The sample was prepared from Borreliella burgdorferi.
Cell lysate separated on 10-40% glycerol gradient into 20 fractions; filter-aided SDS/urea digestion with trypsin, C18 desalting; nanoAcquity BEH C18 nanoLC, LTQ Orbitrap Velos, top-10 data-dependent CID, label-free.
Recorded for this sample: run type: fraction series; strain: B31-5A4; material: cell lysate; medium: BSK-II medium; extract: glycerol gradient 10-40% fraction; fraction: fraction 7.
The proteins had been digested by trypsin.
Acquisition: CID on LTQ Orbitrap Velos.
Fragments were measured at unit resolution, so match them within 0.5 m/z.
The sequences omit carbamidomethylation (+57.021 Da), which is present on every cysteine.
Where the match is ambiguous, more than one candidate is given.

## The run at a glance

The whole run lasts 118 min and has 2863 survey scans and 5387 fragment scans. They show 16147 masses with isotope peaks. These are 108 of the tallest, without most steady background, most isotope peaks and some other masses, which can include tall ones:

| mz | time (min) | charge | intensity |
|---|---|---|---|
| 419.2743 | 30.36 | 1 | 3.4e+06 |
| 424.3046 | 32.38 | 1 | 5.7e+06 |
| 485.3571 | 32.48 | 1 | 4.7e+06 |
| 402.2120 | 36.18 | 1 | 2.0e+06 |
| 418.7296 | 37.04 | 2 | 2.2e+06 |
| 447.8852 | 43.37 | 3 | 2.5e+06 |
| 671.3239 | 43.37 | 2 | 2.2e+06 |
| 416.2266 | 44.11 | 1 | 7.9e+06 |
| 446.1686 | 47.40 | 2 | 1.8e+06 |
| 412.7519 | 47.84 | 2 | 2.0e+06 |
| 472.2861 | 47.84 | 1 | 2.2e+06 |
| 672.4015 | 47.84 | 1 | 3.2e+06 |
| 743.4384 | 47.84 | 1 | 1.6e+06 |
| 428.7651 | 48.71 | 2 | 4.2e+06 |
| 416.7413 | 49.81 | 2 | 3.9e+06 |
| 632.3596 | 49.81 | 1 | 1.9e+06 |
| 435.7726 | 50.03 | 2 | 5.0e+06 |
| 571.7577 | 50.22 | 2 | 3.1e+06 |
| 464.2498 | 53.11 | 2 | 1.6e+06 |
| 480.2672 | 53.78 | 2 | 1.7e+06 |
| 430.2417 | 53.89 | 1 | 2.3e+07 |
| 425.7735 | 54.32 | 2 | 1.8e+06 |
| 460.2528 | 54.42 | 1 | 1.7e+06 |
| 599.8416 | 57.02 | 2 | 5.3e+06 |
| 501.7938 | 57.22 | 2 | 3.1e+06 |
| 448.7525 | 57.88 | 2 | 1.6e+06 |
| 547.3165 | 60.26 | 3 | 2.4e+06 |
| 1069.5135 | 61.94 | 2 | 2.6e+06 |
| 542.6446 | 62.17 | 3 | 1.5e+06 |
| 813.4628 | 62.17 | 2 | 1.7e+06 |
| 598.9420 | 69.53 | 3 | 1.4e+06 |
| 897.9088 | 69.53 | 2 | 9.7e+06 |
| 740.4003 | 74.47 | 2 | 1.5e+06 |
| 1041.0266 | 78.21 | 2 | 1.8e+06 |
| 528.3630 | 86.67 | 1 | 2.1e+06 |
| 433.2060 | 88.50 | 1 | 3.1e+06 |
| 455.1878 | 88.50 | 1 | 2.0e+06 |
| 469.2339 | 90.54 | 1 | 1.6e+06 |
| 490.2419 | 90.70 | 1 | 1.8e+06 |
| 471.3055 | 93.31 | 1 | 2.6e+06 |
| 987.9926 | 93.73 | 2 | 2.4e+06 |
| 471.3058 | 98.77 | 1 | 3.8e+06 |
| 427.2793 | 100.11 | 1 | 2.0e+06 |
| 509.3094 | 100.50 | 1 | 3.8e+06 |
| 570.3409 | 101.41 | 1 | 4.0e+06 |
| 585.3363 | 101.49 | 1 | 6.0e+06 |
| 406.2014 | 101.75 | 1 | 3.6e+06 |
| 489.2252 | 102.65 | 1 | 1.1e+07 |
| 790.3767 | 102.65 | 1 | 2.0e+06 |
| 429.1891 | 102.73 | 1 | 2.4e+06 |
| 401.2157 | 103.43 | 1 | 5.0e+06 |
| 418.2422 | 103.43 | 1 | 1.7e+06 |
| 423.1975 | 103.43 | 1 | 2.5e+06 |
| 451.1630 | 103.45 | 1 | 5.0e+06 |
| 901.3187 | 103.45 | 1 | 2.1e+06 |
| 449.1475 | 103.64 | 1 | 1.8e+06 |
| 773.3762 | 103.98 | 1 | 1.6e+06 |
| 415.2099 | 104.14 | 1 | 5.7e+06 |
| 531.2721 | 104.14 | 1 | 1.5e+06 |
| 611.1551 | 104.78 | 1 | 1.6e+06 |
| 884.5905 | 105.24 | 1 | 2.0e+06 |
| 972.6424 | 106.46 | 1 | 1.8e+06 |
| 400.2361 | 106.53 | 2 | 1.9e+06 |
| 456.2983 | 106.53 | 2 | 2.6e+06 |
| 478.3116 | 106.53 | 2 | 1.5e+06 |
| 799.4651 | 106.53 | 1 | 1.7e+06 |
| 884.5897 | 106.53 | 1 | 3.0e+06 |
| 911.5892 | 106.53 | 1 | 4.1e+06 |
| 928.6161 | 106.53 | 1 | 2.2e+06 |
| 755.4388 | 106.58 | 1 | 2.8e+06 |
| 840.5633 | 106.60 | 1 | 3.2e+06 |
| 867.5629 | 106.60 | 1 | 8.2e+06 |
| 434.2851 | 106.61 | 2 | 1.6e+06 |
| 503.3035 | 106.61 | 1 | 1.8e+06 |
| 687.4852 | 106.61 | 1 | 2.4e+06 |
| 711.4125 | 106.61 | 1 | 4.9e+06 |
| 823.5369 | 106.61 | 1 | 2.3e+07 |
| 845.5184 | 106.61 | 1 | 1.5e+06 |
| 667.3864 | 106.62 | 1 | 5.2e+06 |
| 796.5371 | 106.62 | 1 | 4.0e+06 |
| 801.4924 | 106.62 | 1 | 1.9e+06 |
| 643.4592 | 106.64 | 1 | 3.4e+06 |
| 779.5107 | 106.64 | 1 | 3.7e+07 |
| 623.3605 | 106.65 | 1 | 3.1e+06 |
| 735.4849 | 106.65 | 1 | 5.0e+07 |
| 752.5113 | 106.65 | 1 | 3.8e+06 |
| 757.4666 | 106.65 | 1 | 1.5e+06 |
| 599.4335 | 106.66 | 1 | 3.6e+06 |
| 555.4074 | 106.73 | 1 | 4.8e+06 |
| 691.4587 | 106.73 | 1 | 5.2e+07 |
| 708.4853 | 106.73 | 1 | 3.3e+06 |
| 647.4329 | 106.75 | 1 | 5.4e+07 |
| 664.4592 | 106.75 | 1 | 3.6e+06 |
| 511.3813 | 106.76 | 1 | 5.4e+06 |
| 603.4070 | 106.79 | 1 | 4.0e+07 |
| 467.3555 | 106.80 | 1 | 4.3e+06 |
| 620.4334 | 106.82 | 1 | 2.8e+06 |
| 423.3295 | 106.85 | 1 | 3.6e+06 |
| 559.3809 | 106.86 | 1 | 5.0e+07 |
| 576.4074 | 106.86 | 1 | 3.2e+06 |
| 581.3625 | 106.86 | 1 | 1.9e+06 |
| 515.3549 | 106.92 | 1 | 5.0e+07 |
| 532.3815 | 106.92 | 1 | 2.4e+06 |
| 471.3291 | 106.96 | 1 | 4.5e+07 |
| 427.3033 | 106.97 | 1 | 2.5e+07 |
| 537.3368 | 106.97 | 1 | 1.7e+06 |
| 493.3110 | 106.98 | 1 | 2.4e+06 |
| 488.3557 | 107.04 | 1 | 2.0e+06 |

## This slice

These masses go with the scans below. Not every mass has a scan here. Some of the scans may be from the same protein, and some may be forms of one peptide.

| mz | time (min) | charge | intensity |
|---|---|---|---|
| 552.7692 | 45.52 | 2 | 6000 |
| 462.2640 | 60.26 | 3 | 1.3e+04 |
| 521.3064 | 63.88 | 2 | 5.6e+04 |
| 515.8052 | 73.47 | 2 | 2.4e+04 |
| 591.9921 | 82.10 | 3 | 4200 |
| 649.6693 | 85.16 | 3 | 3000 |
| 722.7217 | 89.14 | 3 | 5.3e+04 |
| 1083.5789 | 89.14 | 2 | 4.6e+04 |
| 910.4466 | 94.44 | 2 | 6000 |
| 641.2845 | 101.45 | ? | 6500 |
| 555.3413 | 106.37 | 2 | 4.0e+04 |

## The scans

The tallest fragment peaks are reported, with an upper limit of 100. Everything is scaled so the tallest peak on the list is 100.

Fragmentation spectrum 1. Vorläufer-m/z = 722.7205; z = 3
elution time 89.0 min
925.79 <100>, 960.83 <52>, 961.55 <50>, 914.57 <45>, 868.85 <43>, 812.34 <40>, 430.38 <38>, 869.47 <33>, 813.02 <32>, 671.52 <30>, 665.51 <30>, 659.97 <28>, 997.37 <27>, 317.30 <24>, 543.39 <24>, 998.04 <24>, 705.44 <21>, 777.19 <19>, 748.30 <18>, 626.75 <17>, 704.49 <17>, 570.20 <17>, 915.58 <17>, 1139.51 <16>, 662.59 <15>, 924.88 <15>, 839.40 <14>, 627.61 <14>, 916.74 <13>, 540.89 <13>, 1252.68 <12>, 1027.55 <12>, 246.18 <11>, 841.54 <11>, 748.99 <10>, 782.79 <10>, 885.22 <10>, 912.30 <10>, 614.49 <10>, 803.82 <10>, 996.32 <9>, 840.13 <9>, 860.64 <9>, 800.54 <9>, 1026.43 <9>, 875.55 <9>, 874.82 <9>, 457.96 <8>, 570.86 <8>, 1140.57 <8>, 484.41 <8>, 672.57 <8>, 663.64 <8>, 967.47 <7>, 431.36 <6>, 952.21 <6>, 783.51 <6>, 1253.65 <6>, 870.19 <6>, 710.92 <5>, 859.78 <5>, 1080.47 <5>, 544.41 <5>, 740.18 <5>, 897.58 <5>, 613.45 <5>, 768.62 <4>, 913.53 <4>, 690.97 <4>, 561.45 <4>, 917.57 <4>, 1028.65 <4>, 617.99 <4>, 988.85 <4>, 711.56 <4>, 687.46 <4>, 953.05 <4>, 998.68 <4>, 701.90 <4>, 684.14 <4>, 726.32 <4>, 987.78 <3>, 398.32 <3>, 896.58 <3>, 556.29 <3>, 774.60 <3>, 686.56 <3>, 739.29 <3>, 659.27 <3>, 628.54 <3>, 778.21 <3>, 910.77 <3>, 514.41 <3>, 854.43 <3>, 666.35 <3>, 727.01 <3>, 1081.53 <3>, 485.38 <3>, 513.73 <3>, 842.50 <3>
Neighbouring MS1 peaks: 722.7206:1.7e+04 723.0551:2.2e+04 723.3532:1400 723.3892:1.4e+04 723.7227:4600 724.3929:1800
Assigned peaks: [(246.18, "y2 +AR"), (317.30, "y3 +A"), (430.38, "y4 +I"), (543.39, "y5 +L"), (614.49, "y6 +A"), (671.52, "y7 +G"), (800.54, "y8 +E"), (914.57, "y9 +N"), (457.96, "y9²⁺"), (1027.55, "y10 +I"), (885.22, "y18²⁺"), (998.04, "y21²⁺ +PGA"), (398.32, "b5"), (613.45, "b8 +SGA"), (1026.43, "b12"), (1139.51, "b13 +L"), (1252.68, "b14 +I"), (748.30, "b16²⁺ +NE"), (777.19, "b17²⁺ +G"), (812.34, "b18²⁺ +A"), (868.85, "b19²⁺ +L"), (925.79, "b20²⁺ +I"), (960.83, "b21²⁺ +A"), (783.51, "y8-NH3"), (896.58, "y9-H2O"), (897.58, "y9-NH3"), (841.54, "b10 or y17²⁺"), (431.36, "y4+i"), (544.41, "y5+i"), (672.57, "y7+i"), (915.58, "y9+i"), (1028.65, "y10+i"), (1140.57, "b13+i"), (1253.65, "b14+i")]
Suggested sequence: ATPGASGADLANLINEGALIAAR [near certain]

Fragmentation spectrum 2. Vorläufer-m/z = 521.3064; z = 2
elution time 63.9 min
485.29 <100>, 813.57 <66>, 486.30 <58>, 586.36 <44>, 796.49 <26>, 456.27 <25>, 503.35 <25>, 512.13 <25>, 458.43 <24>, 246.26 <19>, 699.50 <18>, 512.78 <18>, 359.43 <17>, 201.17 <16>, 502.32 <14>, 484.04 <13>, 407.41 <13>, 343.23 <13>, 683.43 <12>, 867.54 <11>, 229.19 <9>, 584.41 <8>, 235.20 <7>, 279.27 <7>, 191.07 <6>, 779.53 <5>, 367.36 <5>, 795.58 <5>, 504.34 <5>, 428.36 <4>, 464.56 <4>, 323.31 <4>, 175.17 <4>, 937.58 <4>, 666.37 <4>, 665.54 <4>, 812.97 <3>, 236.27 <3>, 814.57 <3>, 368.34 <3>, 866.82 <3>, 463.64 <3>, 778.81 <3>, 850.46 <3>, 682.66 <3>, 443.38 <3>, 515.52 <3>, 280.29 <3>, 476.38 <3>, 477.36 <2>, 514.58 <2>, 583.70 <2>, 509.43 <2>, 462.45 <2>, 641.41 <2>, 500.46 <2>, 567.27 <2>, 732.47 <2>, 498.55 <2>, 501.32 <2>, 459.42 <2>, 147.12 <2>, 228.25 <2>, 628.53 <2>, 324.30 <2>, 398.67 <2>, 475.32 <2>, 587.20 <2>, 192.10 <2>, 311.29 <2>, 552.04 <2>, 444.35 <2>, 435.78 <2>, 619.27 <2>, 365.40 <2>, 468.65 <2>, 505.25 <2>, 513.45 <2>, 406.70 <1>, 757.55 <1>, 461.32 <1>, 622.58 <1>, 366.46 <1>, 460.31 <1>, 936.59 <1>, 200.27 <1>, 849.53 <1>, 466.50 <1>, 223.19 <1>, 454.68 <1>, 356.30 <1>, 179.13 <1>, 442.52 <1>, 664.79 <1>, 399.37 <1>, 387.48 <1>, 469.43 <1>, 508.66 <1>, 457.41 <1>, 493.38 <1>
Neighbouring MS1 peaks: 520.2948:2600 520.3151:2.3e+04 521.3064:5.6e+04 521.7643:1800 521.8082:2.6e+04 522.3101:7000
Assigned peaks: [(175.17, "y1 +R"), (246.26, "y2 +A"), (359.43, "y3 +I"), (458.43, "y4 +V"), (586.36, "y5 +Q"), (699.50, "y6 +L"), (813.57, "y7 +N"), (407.41, "y7²⁺"), (229.19, "b2 +DI"), (343.23, "b3 +N"), (456.27, "b4 +L"), (584.41, "b5 +Q"), (683.43, "b6 +V"), (796.49, "b7 +I"), (867.54, "b8 +A"), (795.58, "y7-H2O"), (567.27, "b5-NH3"), (666.37, "b6-NH3"), (779.53, "b7-NH3"), (850.46, "b8-NH3"), (201.17, "a2"), (428.36, "a4"), (512.13, "precursor-H2O²⁺"), (457.41, "b4+i"), (459.42, "y4+i"), (587.20, "y5+i"), (814.57, "y7+i")]
Suggested sequence: DINLQVIAR [near certain]

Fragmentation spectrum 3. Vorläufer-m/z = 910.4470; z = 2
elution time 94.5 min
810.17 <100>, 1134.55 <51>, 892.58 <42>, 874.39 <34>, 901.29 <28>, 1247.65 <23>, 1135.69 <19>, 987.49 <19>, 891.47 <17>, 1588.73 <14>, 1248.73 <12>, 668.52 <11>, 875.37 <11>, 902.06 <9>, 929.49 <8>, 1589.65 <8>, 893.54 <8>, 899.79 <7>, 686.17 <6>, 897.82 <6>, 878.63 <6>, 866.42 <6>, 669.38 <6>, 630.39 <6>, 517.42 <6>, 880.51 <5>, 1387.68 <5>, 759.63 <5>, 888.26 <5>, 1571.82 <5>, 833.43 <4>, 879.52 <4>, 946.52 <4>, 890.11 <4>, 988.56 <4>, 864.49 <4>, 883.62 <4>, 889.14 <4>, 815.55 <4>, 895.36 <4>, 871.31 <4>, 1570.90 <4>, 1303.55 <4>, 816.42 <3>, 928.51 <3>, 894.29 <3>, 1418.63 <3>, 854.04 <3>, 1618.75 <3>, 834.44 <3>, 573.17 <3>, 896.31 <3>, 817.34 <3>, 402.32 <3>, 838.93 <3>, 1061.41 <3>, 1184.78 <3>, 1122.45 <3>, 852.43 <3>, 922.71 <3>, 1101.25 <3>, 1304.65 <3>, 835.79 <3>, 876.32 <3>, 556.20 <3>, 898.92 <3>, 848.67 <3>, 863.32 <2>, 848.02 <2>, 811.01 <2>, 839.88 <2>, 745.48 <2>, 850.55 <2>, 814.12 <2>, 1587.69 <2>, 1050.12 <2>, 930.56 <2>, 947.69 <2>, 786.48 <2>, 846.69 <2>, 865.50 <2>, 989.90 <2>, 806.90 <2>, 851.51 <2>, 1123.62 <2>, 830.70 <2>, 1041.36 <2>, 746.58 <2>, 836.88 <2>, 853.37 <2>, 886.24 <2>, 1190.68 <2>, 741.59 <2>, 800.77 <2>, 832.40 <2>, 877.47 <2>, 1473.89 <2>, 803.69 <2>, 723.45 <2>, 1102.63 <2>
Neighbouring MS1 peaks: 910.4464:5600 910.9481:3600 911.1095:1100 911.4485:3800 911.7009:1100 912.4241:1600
Assigned peaks: -
Suggested sequence: unidentified

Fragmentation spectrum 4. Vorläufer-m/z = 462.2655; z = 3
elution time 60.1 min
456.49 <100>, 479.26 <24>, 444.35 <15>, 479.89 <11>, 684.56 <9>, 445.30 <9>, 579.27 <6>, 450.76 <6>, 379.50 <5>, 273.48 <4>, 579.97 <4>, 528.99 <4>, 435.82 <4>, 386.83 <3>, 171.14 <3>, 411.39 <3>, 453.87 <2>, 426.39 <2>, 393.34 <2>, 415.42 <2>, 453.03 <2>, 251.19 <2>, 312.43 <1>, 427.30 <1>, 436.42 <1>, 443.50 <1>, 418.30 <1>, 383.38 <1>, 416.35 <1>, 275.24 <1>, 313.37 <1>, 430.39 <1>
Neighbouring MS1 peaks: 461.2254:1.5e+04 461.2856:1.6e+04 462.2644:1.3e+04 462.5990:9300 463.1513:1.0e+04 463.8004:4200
Assigned peaks: [(379.50, "y6²⁺"), (435.82, "y7²⁺ +L"), (479.26, "y8²⁺ +S"), (528.99, "y9²⁺ +V"), (579.27, "y10²⁺ +T"), (386.83, "y10³⁺"), (456.49, "precursor-H2O³⁺")]
Suggested sequence: QVTVSLPDIKER [near certain]

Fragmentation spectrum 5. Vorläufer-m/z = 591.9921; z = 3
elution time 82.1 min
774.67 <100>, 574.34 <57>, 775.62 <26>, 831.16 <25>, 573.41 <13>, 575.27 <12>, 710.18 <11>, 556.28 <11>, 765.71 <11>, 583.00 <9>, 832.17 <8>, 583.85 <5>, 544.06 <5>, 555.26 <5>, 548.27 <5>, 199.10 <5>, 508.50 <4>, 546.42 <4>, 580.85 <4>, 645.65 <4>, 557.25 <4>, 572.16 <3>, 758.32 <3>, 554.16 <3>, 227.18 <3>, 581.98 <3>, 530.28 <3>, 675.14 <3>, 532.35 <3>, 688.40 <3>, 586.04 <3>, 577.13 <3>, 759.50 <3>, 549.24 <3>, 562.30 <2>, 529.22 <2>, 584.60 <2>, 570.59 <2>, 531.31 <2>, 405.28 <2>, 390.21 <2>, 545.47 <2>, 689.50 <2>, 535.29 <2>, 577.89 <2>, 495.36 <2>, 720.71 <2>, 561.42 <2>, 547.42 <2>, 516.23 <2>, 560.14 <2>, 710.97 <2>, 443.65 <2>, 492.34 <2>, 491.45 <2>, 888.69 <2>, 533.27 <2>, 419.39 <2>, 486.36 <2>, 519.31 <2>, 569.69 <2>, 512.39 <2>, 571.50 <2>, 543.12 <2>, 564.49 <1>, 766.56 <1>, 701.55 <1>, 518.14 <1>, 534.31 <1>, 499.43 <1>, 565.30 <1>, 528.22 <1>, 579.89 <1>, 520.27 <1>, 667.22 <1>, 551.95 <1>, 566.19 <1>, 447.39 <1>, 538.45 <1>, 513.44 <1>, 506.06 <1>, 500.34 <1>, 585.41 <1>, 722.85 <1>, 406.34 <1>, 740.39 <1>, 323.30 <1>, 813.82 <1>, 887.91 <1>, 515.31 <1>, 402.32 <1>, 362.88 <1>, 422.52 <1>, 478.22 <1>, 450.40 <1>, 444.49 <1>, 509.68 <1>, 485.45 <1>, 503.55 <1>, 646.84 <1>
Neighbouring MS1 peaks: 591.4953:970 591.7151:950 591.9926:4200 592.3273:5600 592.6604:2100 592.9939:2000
Assigned peaks: [(688.40, "y6"), (710.18, "y12²⁺"), (774.67, "y13²⁺ +E"), (831.16, "y14²⁺ +L"), (227.18, "b2 +IL"), (758.32, "b6"), (556.28, "y10-H2O²⁺"), (199.10, "a2"), (765.71, "y13-H2O²⁺ or y13-NH3²⁺")]
Suggested sequence: ILEECLKEASDILLK [very likely]

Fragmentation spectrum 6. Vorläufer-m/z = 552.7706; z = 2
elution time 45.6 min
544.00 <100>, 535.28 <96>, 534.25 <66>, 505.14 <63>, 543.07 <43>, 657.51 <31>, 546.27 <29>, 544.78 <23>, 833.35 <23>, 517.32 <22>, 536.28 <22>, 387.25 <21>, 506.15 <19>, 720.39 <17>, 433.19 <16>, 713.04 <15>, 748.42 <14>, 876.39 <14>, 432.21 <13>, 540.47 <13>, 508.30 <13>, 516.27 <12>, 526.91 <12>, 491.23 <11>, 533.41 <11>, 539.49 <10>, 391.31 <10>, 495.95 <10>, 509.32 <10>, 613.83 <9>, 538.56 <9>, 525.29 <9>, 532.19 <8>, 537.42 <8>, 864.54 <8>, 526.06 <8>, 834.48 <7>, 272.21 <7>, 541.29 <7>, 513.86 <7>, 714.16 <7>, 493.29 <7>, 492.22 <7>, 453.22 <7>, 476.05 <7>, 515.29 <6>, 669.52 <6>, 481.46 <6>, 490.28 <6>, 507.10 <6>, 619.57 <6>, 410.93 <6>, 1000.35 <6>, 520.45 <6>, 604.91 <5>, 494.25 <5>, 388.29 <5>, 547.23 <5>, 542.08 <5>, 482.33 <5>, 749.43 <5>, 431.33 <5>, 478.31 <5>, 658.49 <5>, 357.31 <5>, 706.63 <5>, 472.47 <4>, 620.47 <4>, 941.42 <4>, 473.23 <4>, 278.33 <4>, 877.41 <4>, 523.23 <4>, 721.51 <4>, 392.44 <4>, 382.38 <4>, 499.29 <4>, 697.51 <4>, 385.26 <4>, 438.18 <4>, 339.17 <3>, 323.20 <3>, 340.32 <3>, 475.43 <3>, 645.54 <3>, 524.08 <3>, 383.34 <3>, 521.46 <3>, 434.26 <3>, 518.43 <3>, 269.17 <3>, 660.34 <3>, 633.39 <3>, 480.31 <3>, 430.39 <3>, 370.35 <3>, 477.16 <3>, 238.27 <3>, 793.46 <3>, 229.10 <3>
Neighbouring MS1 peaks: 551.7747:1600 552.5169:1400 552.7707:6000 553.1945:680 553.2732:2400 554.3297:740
Assigned peaks: [(391.31, "y3 +LMK"), (633.39, "y5 +EI"), (748.42, "y6 +D"), (876.39, "y7 +Q"), (495.95, "y8²⁺ +N"), (229.10, "b2 +NN"), (339.17, "b3-H2O"), (941.42, "b8-NH3"), (544.00, "precursor-H2O²⁺"), (749.43, "y6+i"), (877.41, "y7+i")]
Suggested sequence: NNQDEILMK [toss-up]

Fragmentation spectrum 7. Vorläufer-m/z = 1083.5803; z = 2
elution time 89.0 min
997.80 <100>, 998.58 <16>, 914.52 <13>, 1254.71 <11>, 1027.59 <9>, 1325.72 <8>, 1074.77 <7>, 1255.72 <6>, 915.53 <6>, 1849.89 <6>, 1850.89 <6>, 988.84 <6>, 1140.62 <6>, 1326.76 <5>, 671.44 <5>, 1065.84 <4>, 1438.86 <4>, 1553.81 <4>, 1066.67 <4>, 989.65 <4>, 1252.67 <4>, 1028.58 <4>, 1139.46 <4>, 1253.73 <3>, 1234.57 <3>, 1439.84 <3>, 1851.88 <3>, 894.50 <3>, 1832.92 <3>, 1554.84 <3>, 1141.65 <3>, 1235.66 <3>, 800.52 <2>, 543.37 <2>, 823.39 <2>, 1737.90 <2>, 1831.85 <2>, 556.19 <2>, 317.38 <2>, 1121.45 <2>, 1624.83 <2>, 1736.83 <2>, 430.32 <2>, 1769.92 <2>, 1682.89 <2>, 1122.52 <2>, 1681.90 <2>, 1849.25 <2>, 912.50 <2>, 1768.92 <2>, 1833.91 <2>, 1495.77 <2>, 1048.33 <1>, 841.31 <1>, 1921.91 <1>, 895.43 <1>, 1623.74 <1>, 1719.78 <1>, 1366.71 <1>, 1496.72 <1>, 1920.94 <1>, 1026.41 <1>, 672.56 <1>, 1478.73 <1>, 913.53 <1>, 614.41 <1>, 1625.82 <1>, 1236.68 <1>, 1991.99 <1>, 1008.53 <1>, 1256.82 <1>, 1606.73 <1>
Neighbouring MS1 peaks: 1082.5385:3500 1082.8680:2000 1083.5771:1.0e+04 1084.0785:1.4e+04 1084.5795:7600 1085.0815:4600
Same neutral mass as scan 1, at another charge and at about the same time. The peaks in common include that scan's y3, y5, y6, y7, y8, y9, y10 and y21²⁺.
Assigned peaks: [(317.38, "y3 +AAR"), (543.37, "y5 +LI"), (614.41, "y6 +A"), (671.44, "y7 +G"), (800.52, "y8 +E"), (914.52, "y9 +N"), (1027.59, "y10 +I"), (1140.62, "y11 +L"), (1254.71, "y12 +N"), (1325.72, "y13 +A"), (1438.86, "y14 +L"), (1553.81, "y15 +D"), (1624.83, "y16 +A"), (997.80, "y21²⁺"), (1139.46, "b13"), (1252.67, "b14 +I"), (1366.71, "b15 +N"), (1495.77, "b16 +E"), (1623.74, "b18 +GA"), (1736.83, "b19 +L"), (1849.89, "b20 +I"), (1991.99, "b22 +AA"), (823.39, "b10-H2O"), (894.50, "b11-H2O"), (1121.45, "b13-H2O"), (1234.57, "b14-H2O"), (1478.73, "b16-NH3"), (1831.85, "b20-H2O"), (1832.92, "b20-NH3"), (1074.77, "precursor-H2O²⁺"), (672.56, "y7+i"), (915.53, "y9+i"), (1028.58, "y10+i"), (1141.65, "y11+i"), (1253.73, "b14+i"), (1255.72, "y12+i"), (1326.76, "y13+i"), (1439.84, "y14+i"), (1496.72, "b16+i"), (1554.84, "y15+i"), (1625.82, "y16+i"), (1737.90, "b19+i"), (1833.91, "b20-NH3+i"), (1850.89, "b20+i")]
Suggested sequence: ATPGASGADLANLINEGALIAAR [near certain]

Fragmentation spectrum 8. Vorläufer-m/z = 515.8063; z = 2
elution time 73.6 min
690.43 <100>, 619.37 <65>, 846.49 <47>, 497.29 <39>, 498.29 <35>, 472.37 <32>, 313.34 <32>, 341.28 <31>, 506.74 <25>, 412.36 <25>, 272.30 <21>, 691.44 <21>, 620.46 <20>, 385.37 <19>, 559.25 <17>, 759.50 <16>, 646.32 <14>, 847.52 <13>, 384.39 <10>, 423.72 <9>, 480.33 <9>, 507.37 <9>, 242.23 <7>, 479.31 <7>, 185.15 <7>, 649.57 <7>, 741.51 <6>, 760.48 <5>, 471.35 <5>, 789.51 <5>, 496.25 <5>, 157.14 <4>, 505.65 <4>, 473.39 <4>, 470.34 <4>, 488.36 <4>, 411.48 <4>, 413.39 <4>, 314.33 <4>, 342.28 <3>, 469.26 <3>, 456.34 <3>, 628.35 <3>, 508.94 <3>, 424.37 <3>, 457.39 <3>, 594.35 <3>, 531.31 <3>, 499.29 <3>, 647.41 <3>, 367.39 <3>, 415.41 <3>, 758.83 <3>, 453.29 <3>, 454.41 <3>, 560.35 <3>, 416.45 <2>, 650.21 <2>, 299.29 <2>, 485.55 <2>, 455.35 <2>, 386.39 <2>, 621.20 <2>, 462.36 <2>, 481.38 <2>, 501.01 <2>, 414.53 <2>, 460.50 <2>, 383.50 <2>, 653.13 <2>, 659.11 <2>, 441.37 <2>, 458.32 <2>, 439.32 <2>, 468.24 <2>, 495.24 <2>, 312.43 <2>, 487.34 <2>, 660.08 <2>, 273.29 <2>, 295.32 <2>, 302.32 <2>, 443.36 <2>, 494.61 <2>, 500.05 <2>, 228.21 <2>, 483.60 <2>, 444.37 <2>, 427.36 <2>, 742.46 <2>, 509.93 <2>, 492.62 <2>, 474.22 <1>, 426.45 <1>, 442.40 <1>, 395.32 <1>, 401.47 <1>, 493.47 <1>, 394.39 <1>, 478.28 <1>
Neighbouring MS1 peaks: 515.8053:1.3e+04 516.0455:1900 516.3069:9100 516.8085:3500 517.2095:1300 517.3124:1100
Assigned peaks: [(272.30, "y2 +PR"), (385.37, "y3 +L"), (472.37, "y4 +S"), (619.37, "y5 +F"), (690.43, "y6 +A"), (789.51, "y7 +V"), (846.49, "y8 +G"), (423.72, "y8²⁺"), (480.33, "y9²⁺ +L"), (185.15, "b2 +AL"), (242.23, "b3 +G"), (341.28, "b4 +V"), (412.36, "b5 +A"), (559.25, "b6 +F"), (646.32, "b7 +S"), (759.50, "b8 +L"), (628.35, "b7-H2O"), (741.51, "b8-H2O"), (313.34, "a4"), (506.74, "precursor-H2O²⁺"), (386.39, "y3+i"), (413.39, "b5+i"), (473.39, "y4+i"), (560.35, "b6+i"), (620.46, "y5+i"), (647.41, "b7+i"), (691.44, "y6+i"), (742.46, "b8-H2O+i"), (760.48, "b8+i"), (847.52, "y8+i")]
Suggested sequence: ALGVAFSLPR [near certain]

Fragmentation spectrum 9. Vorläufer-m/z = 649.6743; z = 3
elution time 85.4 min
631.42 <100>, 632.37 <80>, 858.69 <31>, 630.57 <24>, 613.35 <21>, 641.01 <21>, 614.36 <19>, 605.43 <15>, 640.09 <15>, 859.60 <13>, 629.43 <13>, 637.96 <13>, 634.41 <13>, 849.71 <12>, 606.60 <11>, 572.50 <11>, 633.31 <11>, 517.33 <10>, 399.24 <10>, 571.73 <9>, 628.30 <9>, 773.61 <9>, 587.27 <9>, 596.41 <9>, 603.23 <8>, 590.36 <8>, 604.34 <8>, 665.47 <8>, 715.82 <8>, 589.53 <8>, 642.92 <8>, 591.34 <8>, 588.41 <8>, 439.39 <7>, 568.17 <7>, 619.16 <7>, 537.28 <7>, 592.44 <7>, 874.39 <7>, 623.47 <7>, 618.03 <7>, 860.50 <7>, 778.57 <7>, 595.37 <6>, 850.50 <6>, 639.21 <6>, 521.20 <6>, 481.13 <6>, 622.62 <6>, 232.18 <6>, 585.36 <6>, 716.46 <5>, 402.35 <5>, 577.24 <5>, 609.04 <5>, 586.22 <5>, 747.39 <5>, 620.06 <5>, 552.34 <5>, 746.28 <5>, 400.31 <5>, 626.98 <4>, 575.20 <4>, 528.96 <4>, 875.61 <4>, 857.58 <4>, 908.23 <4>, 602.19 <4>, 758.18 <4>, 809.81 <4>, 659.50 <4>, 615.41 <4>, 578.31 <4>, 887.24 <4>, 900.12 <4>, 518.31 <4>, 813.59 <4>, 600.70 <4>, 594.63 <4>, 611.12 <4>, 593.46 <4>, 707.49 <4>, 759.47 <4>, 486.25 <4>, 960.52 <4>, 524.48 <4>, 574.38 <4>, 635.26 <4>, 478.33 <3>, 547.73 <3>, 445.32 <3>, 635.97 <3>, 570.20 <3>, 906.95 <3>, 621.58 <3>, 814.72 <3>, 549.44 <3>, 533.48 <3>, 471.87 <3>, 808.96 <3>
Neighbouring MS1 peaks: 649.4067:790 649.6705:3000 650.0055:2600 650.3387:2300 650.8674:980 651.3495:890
Assigned peaks: [(232.18, "y2 +GR"), (402.35, "y4 +AV"), (517.33, "y5 +D"), (630.57, "y6 +L"), (759.47, "y7 +E"), (874.39, "y8 +D"), (587.27, "b5"), (813.59, "b7 +II"), (960.52, "b8 +F"), (773.61, "b13²⁺"), (858.69, "b15²⁺ +AV"), (613.35, "y6-NH3"), (849.71, "b15-H2O²⁺"), (399.24, "a4"), (518.31, "y5+i")]
Suggested sequence: KNSPCIIFIDELDAVGR [near certain]

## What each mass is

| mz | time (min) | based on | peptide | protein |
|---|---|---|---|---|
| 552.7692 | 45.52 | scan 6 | NNQDEILMK (uncertain) | ftsH, if the peptide is right |
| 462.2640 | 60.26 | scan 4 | QVTVSLPDIKER | ftsH |
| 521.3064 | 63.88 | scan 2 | DINLQVIAR | ftsH |
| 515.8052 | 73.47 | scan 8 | ALGVAFSLPR | ftsH |
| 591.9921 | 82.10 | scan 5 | ILEECLKEASDILLK | ftsH |
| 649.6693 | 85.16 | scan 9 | KNSPCIIFIDELDAVGR | ftsH |
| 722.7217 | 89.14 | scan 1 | ATPGASGADLANLINEGALIAAR | ftsH |
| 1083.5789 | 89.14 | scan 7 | ATPGASGADLANLINEGALIAAR | ftsH |
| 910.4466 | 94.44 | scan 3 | unknown | - |
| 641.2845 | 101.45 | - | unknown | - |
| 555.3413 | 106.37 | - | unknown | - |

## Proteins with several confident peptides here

- Scans 1, 2, 4, 5, 7, 8 and 9: 6 peptides of ATP-dependent zinc metalloprotease FtsH (ftsH, B7J0N5). These scans cover residues 262-278, 336-347, 363-394, 462-471 and 570-584 of its 639 residues. Scan 6 may belong here too.